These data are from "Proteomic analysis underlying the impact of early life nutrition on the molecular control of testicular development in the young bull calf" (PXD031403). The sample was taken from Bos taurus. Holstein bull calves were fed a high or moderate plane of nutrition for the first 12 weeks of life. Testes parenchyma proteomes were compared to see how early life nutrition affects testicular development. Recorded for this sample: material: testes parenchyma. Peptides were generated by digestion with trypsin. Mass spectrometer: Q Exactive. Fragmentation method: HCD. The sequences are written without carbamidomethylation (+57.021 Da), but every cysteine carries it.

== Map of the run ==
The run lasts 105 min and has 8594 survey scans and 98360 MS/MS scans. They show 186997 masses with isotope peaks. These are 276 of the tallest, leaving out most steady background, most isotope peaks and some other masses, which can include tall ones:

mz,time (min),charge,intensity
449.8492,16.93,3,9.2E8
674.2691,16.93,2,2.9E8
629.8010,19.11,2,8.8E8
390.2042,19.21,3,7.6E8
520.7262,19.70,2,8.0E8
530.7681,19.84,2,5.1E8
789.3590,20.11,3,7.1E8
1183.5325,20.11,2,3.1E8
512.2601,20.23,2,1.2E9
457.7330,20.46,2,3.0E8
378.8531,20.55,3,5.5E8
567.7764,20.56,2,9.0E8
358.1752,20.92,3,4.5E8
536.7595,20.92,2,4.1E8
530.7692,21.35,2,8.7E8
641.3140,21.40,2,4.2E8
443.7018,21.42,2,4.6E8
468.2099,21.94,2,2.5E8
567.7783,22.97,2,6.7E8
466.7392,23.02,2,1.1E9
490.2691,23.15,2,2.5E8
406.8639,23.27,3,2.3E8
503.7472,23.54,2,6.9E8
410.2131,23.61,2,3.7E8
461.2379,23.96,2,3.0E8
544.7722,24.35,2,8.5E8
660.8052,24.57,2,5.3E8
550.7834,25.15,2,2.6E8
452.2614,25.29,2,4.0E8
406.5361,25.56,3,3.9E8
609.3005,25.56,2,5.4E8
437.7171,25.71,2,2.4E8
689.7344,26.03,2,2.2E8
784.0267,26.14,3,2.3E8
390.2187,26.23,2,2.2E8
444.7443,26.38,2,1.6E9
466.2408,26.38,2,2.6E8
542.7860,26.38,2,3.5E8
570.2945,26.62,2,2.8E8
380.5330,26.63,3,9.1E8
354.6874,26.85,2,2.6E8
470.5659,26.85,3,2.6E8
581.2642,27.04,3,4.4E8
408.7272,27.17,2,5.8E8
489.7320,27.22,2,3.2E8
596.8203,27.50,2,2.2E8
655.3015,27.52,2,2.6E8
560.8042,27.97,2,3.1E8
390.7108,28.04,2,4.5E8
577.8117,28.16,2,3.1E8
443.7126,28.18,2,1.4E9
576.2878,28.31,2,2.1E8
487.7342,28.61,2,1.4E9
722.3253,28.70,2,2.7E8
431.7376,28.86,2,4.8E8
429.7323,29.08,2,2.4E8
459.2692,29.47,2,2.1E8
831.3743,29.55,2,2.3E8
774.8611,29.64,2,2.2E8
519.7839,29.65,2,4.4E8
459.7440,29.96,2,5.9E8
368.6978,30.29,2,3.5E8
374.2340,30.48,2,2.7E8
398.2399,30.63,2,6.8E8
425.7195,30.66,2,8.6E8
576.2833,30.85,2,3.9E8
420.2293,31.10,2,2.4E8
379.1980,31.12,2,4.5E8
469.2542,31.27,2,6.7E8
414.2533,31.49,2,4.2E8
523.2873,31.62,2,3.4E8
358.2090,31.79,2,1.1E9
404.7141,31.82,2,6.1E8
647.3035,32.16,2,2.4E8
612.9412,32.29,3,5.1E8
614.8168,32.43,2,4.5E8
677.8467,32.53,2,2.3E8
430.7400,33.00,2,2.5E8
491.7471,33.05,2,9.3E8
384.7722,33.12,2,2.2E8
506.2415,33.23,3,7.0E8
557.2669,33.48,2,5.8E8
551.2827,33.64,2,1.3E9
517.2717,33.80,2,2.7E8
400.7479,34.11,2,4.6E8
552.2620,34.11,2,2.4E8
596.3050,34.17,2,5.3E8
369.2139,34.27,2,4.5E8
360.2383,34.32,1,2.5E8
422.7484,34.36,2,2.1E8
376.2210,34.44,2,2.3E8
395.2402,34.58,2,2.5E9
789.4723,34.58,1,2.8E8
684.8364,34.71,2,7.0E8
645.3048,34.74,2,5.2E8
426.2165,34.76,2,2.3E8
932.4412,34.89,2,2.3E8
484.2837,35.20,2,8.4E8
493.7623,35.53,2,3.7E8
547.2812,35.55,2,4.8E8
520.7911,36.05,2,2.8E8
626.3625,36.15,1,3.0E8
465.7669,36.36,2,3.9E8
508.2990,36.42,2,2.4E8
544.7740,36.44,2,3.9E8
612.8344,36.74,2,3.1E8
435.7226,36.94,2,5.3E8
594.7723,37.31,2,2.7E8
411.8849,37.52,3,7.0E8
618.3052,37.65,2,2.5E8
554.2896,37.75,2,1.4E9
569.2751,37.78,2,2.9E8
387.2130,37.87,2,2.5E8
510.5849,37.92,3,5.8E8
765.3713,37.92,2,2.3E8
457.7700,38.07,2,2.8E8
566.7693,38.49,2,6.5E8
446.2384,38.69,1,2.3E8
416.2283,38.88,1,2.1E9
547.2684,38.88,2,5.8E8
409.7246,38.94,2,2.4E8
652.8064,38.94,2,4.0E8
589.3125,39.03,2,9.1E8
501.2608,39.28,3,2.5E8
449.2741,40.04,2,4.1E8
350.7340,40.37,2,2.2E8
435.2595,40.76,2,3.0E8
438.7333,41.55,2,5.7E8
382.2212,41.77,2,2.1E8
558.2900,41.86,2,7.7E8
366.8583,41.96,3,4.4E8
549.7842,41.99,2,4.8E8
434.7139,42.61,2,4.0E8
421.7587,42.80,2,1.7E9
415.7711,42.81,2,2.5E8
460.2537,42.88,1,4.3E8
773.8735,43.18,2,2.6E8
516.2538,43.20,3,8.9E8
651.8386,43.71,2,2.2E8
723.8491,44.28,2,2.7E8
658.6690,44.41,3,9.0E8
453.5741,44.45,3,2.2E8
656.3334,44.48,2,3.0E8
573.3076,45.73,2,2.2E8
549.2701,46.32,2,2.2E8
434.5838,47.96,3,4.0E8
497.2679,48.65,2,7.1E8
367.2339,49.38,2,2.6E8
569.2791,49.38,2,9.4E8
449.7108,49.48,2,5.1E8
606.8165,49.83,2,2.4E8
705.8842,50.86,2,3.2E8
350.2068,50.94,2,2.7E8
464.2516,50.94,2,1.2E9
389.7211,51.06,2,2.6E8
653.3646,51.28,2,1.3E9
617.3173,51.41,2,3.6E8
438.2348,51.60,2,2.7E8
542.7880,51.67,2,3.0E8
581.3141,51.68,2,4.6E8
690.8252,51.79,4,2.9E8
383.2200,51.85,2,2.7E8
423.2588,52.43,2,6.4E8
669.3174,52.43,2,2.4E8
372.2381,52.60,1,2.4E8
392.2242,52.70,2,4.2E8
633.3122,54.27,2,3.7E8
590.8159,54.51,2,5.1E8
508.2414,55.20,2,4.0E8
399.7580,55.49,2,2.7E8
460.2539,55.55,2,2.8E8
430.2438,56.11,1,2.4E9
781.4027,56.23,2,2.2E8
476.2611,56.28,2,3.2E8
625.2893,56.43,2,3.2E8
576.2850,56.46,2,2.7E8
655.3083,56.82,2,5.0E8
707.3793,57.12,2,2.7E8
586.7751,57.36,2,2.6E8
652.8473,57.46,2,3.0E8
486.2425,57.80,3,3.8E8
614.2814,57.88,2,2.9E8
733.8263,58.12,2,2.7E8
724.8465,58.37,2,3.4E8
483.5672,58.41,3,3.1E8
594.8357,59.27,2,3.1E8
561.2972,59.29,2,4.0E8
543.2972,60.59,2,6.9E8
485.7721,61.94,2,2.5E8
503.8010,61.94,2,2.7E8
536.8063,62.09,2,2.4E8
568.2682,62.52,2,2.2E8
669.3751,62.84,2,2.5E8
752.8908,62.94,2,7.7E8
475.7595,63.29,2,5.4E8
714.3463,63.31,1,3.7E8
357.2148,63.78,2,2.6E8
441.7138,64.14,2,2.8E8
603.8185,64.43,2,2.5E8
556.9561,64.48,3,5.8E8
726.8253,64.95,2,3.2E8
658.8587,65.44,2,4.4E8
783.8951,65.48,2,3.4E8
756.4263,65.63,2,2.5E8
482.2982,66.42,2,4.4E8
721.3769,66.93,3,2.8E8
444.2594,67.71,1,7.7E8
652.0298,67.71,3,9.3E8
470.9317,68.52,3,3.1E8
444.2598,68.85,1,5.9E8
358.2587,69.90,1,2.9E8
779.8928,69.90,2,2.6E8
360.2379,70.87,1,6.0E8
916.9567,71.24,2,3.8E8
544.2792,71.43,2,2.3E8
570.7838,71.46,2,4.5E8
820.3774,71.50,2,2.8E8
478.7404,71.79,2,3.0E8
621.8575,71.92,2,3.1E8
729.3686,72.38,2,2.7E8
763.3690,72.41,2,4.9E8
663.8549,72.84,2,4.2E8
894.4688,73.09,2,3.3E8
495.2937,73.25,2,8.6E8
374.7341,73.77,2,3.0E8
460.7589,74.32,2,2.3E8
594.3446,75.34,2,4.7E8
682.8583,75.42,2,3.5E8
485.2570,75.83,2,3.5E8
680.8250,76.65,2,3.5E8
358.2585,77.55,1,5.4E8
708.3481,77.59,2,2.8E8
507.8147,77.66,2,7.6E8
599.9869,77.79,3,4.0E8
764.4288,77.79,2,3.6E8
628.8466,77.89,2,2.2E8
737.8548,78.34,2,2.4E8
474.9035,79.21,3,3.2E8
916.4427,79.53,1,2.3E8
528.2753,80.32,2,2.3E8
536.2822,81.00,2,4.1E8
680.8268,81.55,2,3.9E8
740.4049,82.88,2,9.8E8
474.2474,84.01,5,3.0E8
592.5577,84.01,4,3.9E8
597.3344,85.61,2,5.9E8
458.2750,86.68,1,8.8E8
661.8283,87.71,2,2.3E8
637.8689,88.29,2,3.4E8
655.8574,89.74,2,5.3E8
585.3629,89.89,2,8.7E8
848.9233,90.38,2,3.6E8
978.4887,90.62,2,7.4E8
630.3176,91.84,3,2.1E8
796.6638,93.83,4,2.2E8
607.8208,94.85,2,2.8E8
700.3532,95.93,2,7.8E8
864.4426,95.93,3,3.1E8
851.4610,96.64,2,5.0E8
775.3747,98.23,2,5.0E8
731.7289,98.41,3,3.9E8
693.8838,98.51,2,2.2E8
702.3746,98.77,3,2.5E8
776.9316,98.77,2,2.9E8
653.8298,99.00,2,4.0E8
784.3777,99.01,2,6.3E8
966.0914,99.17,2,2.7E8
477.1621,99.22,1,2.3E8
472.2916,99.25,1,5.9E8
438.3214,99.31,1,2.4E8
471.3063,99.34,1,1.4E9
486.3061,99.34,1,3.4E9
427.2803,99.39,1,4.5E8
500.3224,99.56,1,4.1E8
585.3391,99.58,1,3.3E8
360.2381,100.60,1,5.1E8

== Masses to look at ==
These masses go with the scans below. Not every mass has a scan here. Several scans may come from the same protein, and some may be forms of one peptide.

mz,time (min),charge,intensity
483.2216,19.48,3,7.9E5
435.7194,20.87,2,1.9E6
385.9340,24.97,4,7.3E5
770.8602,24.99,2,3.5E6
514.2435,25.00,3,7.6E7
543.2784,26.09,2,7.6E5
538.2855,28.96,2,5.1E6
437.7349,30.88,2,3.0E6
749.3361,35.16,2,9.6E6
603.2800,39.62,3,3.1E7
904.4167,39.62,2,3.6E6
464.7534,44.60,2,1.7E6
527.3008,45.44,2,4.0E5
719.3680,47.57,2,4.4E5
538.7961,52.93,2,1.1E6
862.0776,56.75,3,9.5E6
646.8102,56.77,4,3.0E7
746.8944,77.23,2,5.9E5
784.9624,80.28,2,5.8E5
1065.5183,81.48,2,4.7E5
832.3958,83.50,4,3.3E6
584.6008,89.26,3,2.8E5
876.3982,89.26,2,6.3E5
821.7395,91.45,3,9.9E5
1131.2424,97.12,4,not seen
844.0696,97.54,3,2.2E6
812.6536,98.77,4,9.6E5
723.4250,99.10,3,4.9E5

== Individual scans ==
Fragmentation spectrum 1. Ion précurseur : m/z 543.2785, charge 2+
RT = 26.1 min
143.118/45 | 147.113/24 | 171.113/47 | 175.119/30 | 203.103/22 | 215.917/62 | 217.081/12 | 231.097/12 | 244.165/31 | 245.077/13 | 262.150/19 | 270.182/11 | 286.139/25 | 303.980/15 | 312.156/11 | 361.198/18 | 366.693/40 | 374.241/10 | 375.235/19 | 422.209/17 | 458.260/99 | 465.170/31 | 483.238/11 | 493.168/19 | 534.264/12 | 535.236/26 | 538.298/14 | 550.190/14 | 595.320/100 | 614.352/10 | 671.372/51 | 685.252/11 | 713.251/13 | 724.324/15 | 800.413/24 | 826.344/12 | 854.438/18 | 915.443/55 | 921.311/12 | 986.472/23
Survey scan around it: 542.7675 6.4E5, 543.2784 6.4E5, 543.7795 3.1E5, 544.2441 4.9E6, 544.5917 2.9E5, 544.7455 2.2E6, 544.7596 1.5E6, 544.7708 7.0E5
What each peak is: a2 143.118, y1 147.113, b2 171.113, b3 286.139, internal-PVD 312.156, y4 458.260, y6 614.352, y7 671.372, y8 800.413, y9 915.443, y10 986.472
Best match: VADEGGVPVDK (secure)
Protein: WD repeat-containing protein 81 (WDR81, A0A3S5ZPK5)

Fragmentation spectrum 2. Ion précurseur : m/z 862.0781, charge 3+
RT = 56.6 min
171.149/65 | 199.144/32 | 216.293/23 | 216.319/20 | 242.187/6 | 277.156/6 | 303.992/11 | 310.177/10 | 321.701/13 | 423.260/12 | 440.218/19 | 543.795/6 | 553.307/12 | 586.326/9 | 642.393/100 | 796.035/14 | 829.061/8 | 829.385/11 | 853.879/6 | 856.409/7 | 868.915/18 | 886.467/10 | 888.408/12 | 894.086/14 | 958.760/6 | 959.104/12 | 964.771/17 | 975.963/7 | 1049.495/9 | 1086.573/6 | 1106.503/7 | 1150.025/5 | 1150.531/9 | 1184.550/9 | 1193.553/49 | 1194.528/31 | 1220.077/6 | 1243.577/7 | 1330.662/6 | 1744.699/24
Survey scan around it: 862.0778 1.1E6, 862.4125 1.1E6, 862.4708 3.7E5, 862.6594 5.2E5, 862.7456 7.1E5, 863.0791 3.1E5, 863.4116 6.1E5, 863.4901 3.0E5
What each peak is: a2 171.149, b2 199.144, y5^2+ 321.701, y9^2+ 543.795, y5 642.393, y21^3+ 796.035, y22^3+ 829.061, parent-NH3^3+ 856.409, y15^2+ 868.915, y7 886.467, y17^2+ 975.963, y18^2+ 1049.495, y9 1086.573, y19^2+ 1106.503, y20^2+ 1150.025, y20^2+ M+1 1150.531, y21-H2O^2+ 1184.550, y21^2+ 1193.553, y11 1330.662
Best match: VVSSNFVDHGPDDESLEDPRLEK (probable)
Protein: LDL receptor related protein associated protein 1 (LRPAP1, A0A3Q1MD85)

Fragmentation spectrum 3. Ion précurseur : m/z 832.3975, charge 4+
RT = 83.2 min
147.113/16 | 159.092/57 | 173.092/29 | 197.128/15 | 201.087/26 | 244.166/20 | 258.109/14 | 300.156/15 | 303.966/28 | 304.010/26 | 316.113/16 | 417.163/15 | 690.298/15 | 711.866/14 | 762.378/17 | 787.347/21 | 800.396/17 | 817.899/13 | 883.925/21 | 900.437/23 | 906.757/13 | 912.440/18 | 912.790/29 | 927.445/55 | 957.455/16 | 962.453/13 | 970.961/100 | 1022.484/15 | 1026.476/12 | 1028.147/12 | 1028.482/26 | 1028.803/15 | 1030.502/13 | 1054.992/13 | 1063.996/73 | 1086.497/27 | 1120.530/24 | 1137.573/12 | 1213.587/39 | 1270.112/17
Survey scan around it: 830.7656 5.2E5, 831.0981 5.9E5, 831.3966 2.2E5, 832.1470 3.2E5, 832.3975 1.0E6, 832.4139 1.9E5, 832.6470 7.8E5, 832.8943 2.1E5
What each peak is: y1 147.113, imm. W 159.092, a2 173.092, internal-PV 197.128, b2 201.087, y2 244.166, internal-IGE 300.156, b3 316.113, b4 417.163, y14^2+ 711.866, y15^2+ 762.378, b8 787.347, y8 800.396, y16-NH3^2+ 817.899, y17^2+ 883.925, b9 900.437, y26^3+ 912.440, y18^2+ 927.445, b10 957.455, y19-NH3^2+ 962.453, y19^2+ 970.961, b30^3+ 1028.147, b30^3+ M+1 1028.482, y20-H2O^2+ 1054.992, y20^2+ 1063.996, b11 1086.497, y21^2+ 1120.530, y11 1137.573, y23^2+ 1213.587, y24^2+ 1270.112
Best match: AEDTSSPVIGELWSSDQTGEVSHIGHTGGFPK picked at isotope +1 (secure)
Protein: Ankyrin repeat and LEM domain-containing protein 2 (ANKLE2, E1BFD1)

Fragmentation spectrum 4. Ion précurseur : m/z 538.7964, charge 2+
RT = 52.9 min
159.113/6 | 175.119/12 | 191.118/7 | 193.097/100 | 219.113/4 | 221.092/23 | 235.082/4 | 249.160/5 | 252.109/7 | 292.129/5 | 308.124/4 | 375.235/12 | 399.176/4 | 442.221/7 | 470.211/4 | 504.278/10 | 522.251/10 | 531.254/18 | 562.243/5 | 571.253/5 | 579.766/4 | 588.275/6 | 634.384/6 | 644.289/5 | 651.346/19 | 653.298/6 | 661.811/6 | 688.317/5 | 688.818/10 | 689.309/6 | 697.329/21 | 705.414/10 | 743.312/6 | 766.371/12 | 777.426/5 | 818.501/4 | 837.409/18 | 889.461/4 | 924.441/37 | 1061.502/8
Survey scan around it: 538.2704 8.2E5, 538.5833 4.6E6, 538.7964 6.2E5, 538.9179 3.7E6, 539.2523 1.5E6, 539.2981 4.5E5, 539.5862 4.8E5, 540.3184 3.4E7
What each peak is: y6 634.384, y7 705.414, y8 818.501
Best match: EEIASISSLK (probable)
Protein: Rab GTPase-binding effector protein 1 (RABEP1, F1MQH8)
Probable second peptide in the scan: GYAFNHSADFETVR [z=3] - y1 175.119, b2 221.092, b3 292.129, y3 375.235, y4 504.278, y5 651.346, y6 766.371, y7 837.409, y8 924.441, y9 1061.502

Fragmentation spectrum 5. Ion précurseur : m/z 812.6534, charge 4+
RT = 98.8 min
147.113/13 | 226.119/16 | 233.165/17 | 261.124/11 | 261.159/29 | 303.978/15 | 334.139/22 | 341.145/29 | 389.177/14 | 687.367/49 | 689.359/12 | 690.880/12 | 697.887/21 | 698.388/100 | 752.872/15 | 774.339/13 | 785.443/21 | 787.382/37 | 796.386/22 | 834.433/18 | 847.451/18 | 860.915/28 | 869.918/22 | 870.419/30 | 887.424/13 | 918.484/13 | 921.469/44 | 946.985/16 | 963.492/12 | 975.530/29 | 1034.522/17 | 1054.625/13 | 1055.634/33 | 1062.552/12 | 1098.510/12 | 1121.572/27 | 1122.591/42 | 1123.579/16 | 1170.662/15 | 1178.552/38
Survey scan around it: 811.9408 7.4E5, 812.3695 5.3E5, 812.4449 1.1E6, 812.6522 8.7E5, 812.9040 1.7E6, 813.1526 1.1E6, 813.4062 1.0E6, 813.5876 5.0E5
What each peak is: y1 147.113, y2 261.159, y6 687.367, b12^2+ 752.872, b13-H2O^2+ 787.382, b13^2+ 796.386, y7 834.433, b14-H2O^2+ 860.915, b14^2+ 869.918, b14^2+ M+1 870.419, y8 921.469, b18-H2O^2+ 1098.510, y10 1121.572
Best match: FNVLHWHIVDDQSFPYQSISFPELSNK (probable)
Protein: Beta-hexosaminidase (HEXB, H7BWW2)

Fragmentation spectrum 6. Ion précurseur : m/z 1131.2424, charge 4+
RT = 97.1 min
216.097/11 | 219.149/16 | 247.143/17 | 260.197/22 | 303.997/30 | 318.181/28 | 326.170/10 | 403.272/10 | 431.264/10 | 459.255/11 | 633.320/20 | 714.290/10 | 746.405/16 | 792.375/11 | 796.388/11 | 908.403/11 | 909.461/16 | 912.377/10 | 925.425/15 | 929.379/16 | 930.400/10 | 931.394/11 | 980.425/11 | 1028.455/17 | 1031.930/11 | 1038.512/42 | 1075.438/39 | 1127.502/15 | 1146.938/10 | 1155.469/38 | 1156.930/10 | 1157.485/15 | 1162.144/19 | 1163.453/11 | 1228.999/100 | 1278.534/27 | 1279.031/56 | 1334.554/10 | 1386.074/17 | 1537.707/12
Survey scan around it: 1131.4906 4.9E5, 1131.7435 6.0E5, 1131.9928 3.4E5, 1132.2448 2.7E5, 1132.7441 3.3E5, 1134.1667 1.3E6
What each peak is: internal-SQ 216.097, a2 219.149, b2 247.143, y2 260.197, b3 318.181, internal-PID 326.170, a4 403.272, b4 431.264, b6 633.320, b7 746.405, y15^2+ 908.403, b8 909.461, y8 980.425, y17^2+ 1031.930, b9 1038.512, y18^2+ 1075.438, y9 1127.502, y19-NH3^2+ 1146.938, y19^2+ 1155.469, y30^3+ 1162.144, y20^2+ 1228.999, y21^2+ 1278.534, y21^2+ M+1 1279.031, y23^2+ 1386.074, y13 1537.707
Best match: FVAISDLYEPIDDGSESQVFCSCSYDATTHFETTCNDIK (probable)
Protein: Rab GDP dissociation inhibitor alpha (GDI1, P21856)

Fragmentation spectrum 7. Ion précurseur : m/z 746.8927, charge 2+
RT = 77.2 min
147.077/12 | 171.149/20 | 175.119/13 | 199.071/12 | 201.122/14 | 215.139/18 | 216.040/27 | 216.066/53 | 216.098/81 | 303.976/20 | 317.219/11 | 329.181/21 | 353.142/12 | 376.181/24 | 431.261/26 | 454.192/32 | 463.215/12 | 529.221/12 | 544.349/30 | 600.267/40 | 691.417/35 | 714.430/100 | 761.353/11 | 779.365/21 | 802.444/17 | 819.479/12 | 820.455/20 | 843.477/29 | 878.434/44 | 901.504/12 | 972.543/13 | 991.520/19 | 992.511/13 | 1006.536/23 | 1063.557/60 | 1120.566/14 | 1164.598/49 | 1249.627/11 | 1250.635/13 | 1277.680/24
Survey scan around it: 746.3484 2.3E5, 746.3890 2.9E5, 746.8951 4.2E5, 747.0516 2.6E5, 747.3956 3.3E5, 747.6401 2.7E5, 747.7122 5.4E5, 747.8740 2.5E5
What each peak is: y1 175.119, b2-NH3 199.071, internal-LT 215.139, b2 216.098, b3 329.181, y6 714.430, b7-H2O 761.353, b7 779.365, y7 843.477, y8 1006.536, y9 1063.557, y10 1164.598, y11 1277.680
Best match: SQLTGYEPPVVFR (secure)
Protein: Biogenesis of lysosomal organelles complex 1 subunit 4 (BLOC1S4, Q0VCC3)

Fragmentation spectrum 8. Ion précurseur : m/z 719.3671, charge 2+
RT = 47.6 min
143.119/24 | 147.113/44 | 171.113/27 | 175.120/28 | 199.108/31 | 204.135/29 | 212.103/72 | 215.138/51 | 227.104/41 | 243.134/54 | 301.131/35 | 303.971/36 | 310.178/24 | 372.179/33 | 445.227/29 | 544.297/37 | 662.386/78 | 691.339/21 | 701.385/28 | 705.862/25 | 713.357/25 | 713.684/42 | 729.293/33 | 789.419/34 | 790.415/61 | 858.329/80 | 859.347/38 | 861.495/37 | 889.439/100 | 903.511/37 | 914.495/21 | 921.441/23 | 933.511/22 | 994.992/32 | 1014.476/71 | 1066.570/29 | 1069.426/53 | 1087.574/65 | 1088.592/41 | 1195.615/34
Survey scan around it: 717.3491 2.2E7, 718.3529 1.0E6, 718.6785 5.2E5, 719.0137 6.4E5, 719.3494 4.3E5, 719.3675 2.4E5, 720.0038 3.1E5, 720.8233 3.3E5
What each peak is: y1 147.113, y2 204.135, a2 215.138, b2 243.134, b3 372.179, y7 789.419, y7 M+1 790.415
Best match: LEEYLTQQEVGK picked at isotope +1 (favoured)
Protein: Ankyrin repeat and LEM domain-containing protein 2 (ANKLE2, E1BFD1), if the peptide is right

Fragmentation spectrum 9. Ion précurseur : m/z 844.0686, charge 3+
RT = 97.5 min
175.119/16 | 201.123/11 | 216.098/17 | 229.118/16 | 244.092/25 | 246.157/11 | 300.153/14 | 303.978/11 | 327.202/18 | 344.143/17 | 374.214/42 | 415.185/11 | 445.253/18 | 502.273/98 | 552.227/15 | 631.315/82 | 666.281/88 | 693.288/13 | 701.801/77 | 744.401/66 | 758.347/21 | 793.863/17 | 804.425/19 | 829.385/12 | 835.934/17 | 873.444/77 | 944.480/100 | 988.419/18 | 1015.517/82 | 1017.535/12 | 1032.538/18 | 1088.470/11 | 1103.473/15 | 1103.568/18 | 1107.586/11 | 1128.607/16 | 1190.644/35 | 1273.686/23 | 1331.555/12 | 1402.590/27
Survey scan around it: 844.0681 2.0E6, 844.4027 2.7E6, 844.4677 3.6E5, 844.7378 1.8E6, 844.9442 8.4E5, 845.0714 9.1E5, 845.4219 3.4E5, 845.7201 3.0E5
What each peak is: y1 175.119, internal-DI-CO 201.123, a2 216.098, internal-DI 229.118, b2 244.092, y2 246.157, internal-LDA 300.153, internal-ALAA 327.202, internal-DDI 344.143, y4 374.214, internal-DLDA 415.185, y5 445.253, y6 502.273, b10^2+ 552.227, y7 631.315, b12^2+ 666.281, b13-NH3^2+ 693.288, b13^2+ 701.801, y8 744.401, b14^2+ 758.347, b15^2+ 793.863, b16^2+ 829.385, y9 873.444, y10 944.480, b9 988.419, y11 1015.517, y12 1128.607, b12 1331.555, b13 1402.590
Best match: NEDSAKDDIDLDALAAEIEGAGAAR (secure)
Protein: Eukaryotic translation initiation factor 5B (EIF5B, F1N6Y7)

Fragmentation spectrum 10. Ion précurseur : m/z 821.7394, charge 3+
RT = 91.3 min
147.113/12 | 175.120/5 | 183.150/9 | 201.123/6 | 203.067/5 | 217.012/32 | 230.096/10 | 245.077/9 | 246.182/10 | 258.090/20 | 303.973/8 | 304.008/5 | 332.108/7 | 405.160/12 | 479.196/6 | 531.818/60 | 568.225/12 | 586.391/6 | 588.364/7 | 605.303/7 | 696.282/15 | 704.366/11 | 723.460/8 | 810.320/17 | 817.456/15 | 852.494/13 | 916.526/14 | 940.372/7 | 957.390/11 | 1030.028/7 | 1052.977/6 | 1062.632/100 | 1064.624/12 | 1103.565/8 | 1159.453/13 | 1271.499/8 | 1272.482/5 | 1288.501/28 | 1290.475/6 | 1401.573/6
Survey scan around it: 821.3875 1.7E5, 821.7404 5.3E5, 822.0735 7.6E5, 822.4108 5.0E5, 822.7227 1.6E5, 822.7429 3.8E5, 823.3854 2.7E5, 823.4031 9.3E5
What each peak is: y1 147.113, internal-SD 203.067, a2 230.096, internal-DE 245.077, y2 246.182, b2 258.090, internal-SDE 332.108, b3 405.160, y9^2+ 531.818, b4 568.225, y5 586.391, y10^2+ 588.364, internal-PIEHQ 605.303, b5 696.282, y6 723.460, b6 810.320, y7 852.494, b7-NH3 940.372, b7 957.390, y17^2+ 1030.028, b17^2+ 1052.977, y9 1062.632, y18^2+ 1103.565, b9 1159.453, b10 1288.501, b11 1401.573
Best match: PCFYQNFSDEIPIEHQVLVK (secure)
Protein: Secretory carrier-associated membrane protein 4 (SCAMP4, Q58DF6)

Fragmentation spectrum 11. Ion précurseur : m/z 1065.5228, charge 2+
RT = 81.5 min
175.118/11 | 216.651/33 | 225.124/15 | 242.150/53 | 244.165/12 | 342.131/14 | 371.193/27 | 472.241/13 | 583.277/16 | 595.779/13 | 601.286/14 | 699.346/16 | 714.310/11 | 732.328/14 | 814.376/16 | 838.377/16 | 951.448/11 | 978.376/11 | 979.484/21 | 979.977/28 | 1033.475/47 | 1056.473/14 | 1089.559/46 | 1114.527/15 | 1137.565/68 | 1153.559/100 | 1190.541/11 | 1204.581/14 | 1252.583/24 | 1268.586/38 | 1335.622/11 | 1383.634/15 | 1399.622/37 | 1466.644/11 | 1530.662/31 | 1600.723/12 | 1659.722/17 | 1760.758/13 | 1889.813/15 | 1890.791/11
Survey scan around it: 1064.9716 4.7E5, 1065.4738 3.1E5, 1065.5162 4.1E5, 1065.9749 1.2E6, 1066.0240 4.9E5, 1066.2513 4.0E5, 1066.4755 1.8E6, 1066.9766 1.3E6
What each peak is: a3 242.150, y8 838.377, y9 951.448, y18^2+ 979.484, y18^2+ M+1 979.977, y10 1114.527, y15 1600.723
Best match: TAPLFSNDGLYLSESETASK (probable)
Protein: Ankyrin repeat and LEM domain-containing protein 2 (ANKLE2, E1BFD1)

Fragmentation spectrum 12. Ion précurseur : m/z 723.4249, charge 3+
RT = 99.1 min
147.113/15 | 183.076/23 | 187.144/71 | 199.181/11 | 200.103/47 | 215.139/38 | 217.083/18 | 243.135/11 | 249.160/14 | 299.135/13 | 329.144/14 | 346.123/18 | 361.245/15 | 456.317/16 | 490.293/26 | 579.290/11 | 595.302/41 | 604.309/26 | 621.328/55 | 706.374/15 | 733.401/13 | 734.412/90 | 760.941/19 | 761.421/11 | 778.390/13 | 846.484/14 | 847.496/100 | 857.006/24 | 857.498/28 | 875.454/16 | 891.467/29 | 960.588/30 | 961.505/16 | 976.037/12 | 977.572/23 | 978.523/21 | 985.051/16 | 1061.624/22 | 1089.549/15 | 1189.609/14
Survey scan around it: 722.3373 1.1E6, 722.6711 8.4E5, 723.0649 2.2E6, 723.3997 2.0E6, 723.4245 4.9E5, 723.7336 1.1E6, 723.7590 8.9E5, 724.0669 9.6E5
What each peak is: y1 147.113, a2 187.144, b2 215.139, y4 456.317, b14-NH3^2+ 734.412, y15^2+ 857.006, y18^2+ 977.572
Best match: TLAGLPLLVAYKEDEVPVLK (uncertain)
Protein: Eukaryotic translation initiation factor 5B (EIF5B, F1N6Y7), if the peptide is right

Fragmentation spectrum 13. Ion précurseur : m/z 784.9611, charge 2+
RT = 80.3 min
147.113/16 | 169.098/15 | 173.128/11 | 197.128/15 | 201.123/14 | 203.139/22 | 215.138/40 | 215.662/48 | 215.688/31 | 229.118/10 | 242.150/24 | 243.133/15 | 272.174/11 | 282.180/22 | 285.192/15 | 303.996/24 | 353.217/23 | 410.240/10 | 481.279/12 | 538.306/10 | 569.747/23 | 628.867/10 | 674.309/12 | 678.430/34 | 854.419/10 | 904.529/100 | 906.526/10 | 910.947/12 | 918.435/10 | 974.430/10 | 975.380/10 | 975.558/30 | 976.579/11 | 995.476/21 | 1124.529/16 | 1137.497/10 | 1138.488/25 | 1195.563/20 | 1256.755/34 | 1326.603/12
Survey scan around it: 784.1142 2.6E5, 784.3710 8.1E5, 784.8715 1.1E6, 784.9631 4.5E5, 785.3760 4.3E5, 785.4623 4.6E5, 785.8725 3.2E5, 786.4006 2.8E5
What each peak is: b3 242.150, y2 272.174, internal-PAL 282.180, internal-APAL 353.217, b5 410.240, b6 481.279, y12^2+ 628.867, y6 678.430, y8 904.529, y9 975.558, y12 1256.755
Best match: LAGAPALAPEPPLVPR (secure)
Protein: WD repeat-containing protein 81 (WDR81, A0A3S5ZPK5)

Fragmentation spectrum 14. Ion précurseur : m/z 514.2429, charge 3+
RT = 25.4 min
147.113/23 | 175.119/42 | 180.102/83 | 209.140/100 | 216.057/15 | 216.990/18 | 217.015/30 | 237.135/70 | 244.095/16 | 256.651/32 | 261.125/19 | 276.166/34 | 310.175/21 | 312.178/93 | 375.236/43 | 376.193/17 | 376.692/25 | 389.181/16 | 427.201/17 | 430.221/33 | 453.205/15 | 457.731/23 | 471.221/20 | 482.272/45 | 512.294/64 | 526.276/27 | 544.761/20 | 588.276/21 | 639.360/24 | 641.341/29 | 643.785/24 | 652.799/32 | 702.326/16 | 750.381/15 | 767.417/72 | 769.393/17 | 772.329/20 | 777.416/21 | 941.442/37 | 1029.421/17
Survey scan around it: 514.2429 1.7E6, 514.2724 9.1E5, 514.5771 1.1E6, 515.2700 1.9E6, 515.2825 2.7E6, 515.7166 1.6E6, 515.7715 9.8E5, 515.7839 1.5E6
What each peak is: y1 175.119, a2 209.140, b2 237.135, y4^2+ 256.651, y2 276.166, y3 375.236, y6-H2O^2+ 376.193, y6-NH3^2+ 376.692, b4 453.205, y8^2+ 471.221, y4 512.294, y9^2+ 544.761, y10^2+ 588.276, y5 641.341, y11-H2O^2+ 643.785, y11^2+ 652.799, y12^2+ 702.326, y6 769.393, b7 772.329, y8 941.442, b9 1029.421
Best match: HVESFGDQEHVTR (secure)
Protein: LDL receptor related protein associated protein 1 (LRPAP1, A0A3Q1MD85)

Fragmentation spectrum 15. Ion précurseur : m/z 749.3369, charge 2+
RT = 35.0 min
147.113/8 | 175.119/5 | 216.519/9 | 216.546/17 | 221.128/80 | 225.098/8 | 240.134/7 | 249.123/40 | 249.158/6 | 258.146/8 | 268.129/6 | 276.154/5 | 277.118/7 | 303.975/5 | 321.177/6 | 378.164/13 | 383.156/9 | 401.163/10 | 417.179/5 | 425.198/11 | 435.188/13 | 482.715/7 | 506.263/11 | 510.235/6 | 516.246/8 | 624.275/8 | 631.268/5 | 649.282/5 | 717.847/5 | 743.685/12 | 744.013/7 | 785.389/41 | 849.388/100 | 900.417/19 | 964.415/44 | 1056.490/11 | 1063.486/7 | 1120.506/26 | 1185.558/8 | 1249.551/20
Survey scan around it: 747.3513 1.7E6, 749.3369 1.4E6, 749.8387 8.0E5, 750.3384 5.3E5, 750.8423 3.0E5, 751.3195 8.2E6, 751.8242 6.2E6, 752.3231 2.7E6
What each peak is: y1 175.119, a2 221.128, b2 249.123, internal-FE 277.118, b3 378.164, b4-H2O 417.179, y7^2+ 425.198, b4 435.188, y8^2+ 482.715, y4 510.235, b5-H2O 516.246, y5 624.275, b6-H2O 631.268, b6 649.282, y7-CH4SO 785.389, y7 849.388, y8-CH4SO 900.417, y8 964.415, y9 1063.486, y10 1120.506, y11-CH4SO 1185.558, y11 1249.551
Best match: TFEGVDPQNTSM(ox)R (secure)
Protein: Rab GDP dissociation inhibitor alpha (GDI1, P21856)

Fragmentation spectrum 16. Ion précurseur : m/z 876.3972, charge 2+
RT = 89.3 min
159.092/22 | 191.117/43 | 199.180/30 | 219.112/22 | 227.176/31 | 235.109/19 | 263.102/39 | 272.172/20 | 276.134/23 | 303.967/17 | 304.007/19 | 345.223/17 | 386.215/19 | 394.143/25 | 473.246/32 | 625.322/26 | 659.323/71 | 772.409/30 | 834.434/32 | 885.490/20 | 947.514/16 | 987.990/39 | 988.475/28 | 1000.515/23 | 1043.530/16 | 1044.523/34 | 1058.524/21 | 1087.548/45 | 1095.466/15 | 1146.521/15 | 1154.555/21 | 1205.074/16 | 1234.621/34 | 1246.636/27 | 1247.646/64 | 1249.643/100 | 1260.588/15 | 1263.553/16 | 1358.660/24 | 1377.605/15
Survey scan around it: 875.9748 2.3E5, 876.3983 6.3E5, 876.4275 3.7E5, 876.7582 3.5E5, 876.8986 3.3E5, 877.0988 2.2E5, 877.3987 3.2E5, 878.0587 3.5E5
What each peak is: imm. W 159.092, y2 272.172, y3 386.215, y4 473.246, y5 659.323, y6 772.409, y7 885.490, y8 1000.515, y9 1087.548, y10 1234.621
Best match: GDEDTFSDLIWSNPR (secure)
Protein: Ankyrin repeat and LEM domain-containing protein 2 (ANKLE2, E1BFD1)

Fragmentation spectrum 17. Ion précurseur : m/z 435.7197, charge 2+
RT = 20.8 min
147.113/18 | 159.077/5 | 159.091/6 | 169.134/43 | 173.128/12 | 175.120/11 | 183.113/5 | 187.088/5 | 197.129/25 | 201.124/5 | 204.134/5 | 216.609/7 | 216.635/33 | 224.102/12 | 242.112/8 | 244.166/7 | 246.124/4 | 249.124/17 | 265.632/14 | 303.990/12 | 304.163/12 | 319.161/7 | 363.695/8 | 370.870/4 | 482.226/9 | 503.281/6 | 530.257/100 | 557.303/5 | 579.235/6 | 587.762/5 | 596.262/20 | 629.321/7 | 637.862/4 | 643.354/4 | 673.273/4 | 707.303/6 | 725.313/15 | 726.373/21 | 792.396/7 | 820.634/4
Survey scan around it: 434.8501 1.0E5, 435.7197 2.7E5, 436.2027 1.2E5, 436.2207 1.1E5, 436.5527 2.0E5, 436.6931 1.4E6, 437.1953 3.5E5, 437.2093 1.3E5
What each peak is: y1 175.120, b3-H2O 224.102, b3 242.112, y4^2+ 265.632, y2 304.163, y6^2+ 363.695, y4 530.257, y5 629.321, y6 726.373
Best match: GSPVPEER (secure)
Protein: Complement component C6 (C6, Q29RU4)

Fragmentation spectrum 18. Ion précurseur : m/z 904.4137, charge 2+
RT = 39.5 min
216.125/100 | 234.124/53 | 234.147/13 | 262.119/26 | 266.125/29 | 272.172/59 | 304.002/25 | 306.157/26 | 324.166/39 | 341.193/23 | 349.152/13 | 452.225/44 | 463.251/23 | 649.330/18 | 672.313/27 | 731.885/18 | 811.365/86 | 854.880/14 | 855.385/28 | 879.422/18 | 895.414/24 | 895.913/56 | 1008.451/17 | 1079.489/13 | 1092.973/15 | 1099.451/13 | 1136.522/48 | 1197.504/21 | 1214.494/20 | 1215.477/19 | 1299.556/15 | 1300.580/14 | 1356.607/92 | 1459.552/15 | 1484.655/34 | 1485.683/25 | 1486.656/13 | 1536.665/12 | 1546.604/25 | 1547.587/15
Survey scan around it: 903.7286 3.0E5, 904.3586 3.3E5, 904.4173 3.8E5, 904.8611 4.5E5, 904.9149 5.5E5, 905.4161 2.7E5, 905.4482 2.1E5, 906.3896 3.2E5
What each peak is: internal-HQ 266.125, y2 272.172, b3-H2O 306.157, b3 324.166, internal-QGY 349.152, b4 452.225, y5 649.330, b6 672.313, y14^2+ 811.365, y15^2+ 854.880, y15^2+ M+1 855.385, y7 879.422, parent-H2O^2+ 895.414, parent-NH3^2+ 895.913, y8 1008.451, y9 1079.489, y10 1136.522, y12 1356.607, y13 1484.655, b14 1536.665
Best match: VSHQGYGAETEFTEPR (secure)
Protein: LDL receptor related protein associated protein 1 (LRPAP1, A0A3Q1MD85)

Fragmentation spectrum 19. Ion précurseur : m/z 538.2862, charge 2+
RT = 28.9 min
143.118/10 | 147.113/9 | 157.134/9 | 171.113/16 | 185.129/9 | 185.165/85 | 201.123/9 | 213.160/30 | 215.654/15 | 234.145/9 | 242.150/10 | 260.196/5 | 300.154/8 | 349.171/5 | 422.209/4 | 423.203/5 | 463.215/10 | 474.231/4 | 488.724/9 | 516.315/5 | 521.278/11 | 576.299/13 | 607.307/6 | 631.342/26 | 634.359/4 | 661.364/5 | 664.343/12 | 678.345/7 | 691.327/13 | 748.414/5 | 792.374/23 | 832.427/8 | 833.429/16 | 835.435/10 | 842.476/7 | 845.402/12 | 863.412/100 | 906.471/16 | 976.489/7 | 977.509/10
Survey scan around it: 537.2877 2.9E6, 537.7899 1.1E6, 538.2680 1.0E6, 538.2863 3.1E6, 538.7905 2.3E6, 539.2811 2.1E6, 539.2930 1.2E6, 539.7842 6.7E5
What each peak is: y1 147.113, internal-IA-CO 157.134, internal-IA 185.129, a2 185.165, b2 213.160, y2 234.145, y3 349.171, y8-H2O^2+ 423.203, y4 463.215, y5 576.299, y6 691.327, y7 792.374, y8-H2O 845.402, y8 863.412, y9 976.489
Best match: VIATDINDSK (secure)
Protein: Dehydrogenase/reductase SDR family member 6 (BDH2, Q3T046)
Probable second peptide in the scan: VAASNIVQM(ox)K [z=2] - b2 171.113, b3 242.150, y3 422.209, y4 521.278, y5 634.359, y7 835.435, y8 906.471, y9 977.509

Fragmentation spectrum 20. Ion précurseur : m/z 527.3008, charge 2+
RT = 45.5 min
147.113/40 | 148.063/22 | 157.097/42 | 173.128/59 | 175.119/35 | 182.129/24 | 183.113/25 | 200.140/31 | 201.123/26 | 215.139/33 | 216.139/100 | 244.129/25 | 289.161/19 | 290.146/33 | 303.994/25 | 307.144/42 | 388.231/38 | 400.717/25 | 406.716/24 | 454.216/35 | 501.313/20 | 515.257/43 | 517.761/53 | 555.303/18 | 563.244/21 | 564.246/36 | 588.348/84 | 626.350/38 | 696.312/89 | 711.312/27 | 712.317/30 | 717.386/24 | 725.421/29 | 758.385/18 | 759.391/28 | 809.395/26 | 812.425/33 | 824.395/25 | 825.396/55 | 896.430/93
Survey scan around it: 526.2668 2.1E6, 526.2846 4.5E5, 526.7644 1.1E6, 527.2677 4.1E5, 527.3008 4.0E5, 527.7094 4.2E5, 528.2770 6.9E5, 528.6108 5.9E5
What each peak is: y1 147.113, y6 626.350, y7 725.421
Best match: NTIVPADPVK (probable)
Protein: DNA annealing helicase and endonuclease ZRANB3 (ZRANB3, E1BB03)

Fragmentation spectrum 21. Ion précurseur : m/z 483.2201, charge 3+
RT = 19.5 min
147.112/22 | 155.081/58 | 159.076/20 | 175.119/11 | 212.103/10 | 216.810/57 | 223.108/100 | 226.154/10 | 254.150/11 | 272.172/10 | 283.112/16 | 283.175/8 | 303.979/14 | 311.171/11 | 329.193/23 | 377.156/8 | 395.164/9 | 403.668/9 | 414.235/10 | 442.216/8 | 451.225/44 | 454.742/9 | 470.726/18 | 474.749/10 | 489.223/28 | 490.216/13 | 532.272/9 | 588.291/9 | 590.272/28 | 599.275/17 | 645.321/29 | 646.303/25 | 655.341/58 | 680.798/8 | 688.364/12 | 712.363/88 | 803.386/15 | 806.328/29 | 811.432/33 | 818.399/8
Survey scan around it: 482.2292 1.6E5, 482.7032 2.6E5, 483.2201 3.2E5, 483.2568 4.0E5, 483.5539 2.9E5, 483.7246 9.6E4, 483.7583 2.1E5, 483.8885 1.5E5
What each peak is: y1 147.112, a2 223.108, internal-EQH-H2O 377.156, internal-EQH 395.164, y9^2+ 470.726, y5 532.272, y11-H2O^2+ 590.272, y11^2+ 599.275, y7 688.364, y8 803.386
Best match: SYEQHN(deam)GVDGNVK (secure)
Protein: Metastasis associated 1 (MTA1, A0AAA9T4K1)

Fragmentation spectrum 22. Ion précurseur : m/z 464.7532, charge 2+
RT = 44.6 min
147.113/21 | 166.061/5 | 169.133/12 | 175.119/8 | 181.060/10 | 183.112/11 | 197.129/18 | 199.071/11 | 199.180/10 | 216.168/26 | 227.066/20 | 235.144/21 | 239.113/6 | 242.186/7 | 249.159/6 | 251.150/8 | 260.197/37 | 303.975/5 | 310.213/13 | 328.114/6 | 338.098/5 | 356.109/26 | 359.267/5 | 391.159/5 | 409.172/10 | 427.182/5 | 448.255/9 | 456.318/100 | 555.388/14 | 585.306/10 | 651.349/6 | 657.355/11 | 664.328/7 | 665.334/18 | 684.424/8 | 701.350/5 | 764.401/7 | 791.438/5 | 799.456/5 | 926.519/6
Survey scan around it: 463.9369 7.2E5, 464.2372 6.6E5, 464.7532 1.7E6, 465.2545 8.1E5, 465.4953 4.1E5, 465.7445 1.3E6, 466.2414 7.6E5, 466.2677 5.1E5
What each peak is: y1 147.113, internal-VP-CO 169.133, internal-VP 197.129, b2-H2O 227.066, y2-H2O 242.186, y2 260.197, internal-PVL 310.213, b3-H2O 356.109, y3 359.267, y4 456.318, y5 555.388, y6 684.424, y7 799.456
Best match: EDEVPVLK (secure)
Protein: Eukaryotic translation initiation factor 5B (EIF5B, F1N6Y7)

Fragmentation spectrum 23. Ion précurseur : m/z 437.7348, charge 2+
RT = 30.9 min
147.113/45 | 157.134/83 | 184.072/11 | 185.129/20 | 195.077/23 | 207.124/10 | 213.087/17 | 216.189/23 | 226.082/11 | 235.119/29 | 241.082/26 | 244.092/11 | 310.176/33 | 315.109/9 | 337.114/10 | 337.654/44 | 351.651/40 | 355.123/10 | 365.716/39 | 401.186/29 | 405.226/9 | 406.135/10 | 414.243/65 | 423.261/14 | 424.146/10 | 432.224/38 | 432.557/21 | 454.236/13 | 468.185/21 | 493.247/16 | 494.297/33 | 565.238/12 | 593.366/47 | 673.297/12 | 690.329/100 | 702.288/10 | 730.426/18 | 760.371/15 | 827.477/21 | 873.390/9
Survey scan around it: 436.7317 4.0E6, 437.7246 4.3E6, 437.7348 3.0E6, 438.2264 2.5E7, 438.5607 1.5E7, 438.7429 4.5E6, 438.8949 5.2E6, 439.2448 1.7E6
What each peak is: a2 157.134, b2 185.129, y6 690.329
Best match: ALSEDAIR (uncertain)
Protein: dTMP kinase (DTYMK, F1MJB1), if the peptide is right
Probable second peptide in the scan: QENNPHVALYK [z=3] - y1 147.113, y2 310.176, y3 423.261, y4 494.297, y5 593.366, y6 730.426, y7 827.477

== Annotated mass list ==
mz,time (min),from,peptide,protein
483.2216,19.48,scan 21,SYEQHN(deam)GVDGNVK,MTA1
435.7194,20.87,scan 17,GSPVPEER,C6
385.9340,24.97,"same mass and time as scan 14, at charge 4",HVESFGDQEHVTR,LRPAP1
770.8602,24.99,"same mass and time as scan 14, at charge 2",HVESFGDQEHVTR,LRPAP1
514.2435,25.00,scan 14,HVESFGDQEHVTR,LRPAP1
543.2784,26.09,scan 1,VADEGGVPVDK,WDR81
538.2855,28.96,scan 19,VIATDINDSK,BDH2
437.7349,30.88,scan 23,ALSEDAIR (uncertain),"DTYMK, if the peptide is right"
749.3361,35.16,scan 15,TFEGVDPQNTSM(ox)R,GDI1
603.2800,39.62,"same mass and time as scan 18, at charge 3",VSHQGYGAETEFTEPR,LRPAP1
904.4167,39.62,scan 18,VSHQGYGAETEFTEPR,LRPAP1
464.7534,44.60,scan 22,EDEVPVLK,EIF5B
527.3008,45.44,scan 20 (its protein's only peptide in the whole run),NTIVPADPVK,ZRANB3 (rests on one peptide)
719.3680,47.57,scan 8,LEEYLTQQEVGK picked at isotope +1 (uncertain),"ANKLE2, if the peptide is right"
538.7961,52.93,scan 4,EEIASISSLK,RABEP1
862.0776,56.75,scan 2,VVSSNFVDHGPDDESLEDPRLEK,LRPAP1
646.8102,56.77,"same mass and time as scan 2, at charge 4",VVSSNFVDHGPDDESLEDPRLEK,LRPAP1
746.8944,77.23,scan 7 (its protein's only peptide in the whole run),SQLTGYEPPVVFR,BLOC1S4 (rests on one peptide)
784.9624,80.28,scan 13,LAGAPALAPEPPLVPR,WDR81
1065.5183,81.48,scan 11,TAPLFSNDGLYLSESETASK,ANKLE2
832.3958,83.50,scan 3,AEDTSSPVIGELWSSDQTGEVSHIGHTGGFPK picked at isotope +1,ANKLE2
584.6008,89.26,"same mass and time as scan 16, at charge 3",GDEDTFSDLIWSNPR,ANKLE2
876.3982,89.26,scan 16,GDEDTFSDLIWSNPR,ANKLE2
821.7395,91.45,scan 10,PCFYQNFSDEIPIEHQVLVK,SCAMP4
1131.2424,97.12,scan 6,FVAISDLYEPIDDGSESQVFCSCSYDATTHFETTCNDIK,GDI1
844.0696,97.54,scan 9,NEDSAKDDIDLDALAAEIEGAGAAR,EIF5B
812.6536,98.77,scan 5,FNVLHWHIVDDQSFPYQSISFPELSNK,HEXB
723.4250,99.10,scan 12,TLAGLPLLVAYKEDEVPVLK (uncertain),"EIF5B, if the peptide is right"

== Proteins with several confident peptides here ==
- Scans 1 and 13: 2 peptides of WD repeat-containing protein 81 (WDR81, A0A3S5ZPK5). These scans cover residues 591-606 and 1127-1137 of its 1948 residues.
- Scans 2, 14 and 18: 3 peptides of LDL receptor related protein associated protein 1 (LRPAP1, A0A3Q1MD85). These scans cover residues 136-158, 251-266 and 317-329 of its 367 residues.
- Scans 3, 11 and 16: 3 peptides of Ankyrin repeat and LEM domain-containing protein 2 (ANKLE2, E1BFD1). These scans cover residues 279-298, 323-337 and 486-517 of its 1017 residues. Scan 8 may belong here too.
- Scans 6 and 15: 2 peptides of Rab GDP dissociation inhibitor alpha (GDI1, P21856). These scans cover residues 157-169 and 380-418 of its 447 residues.
- Scans 9 and 22: 2 peptides of Eukaryotic translation initiation factor 5B (EIF5B, F1N6Y7). These scans cover residues 9-33 and 952-959 of its 1223 residues. Scan 12 may belong here too.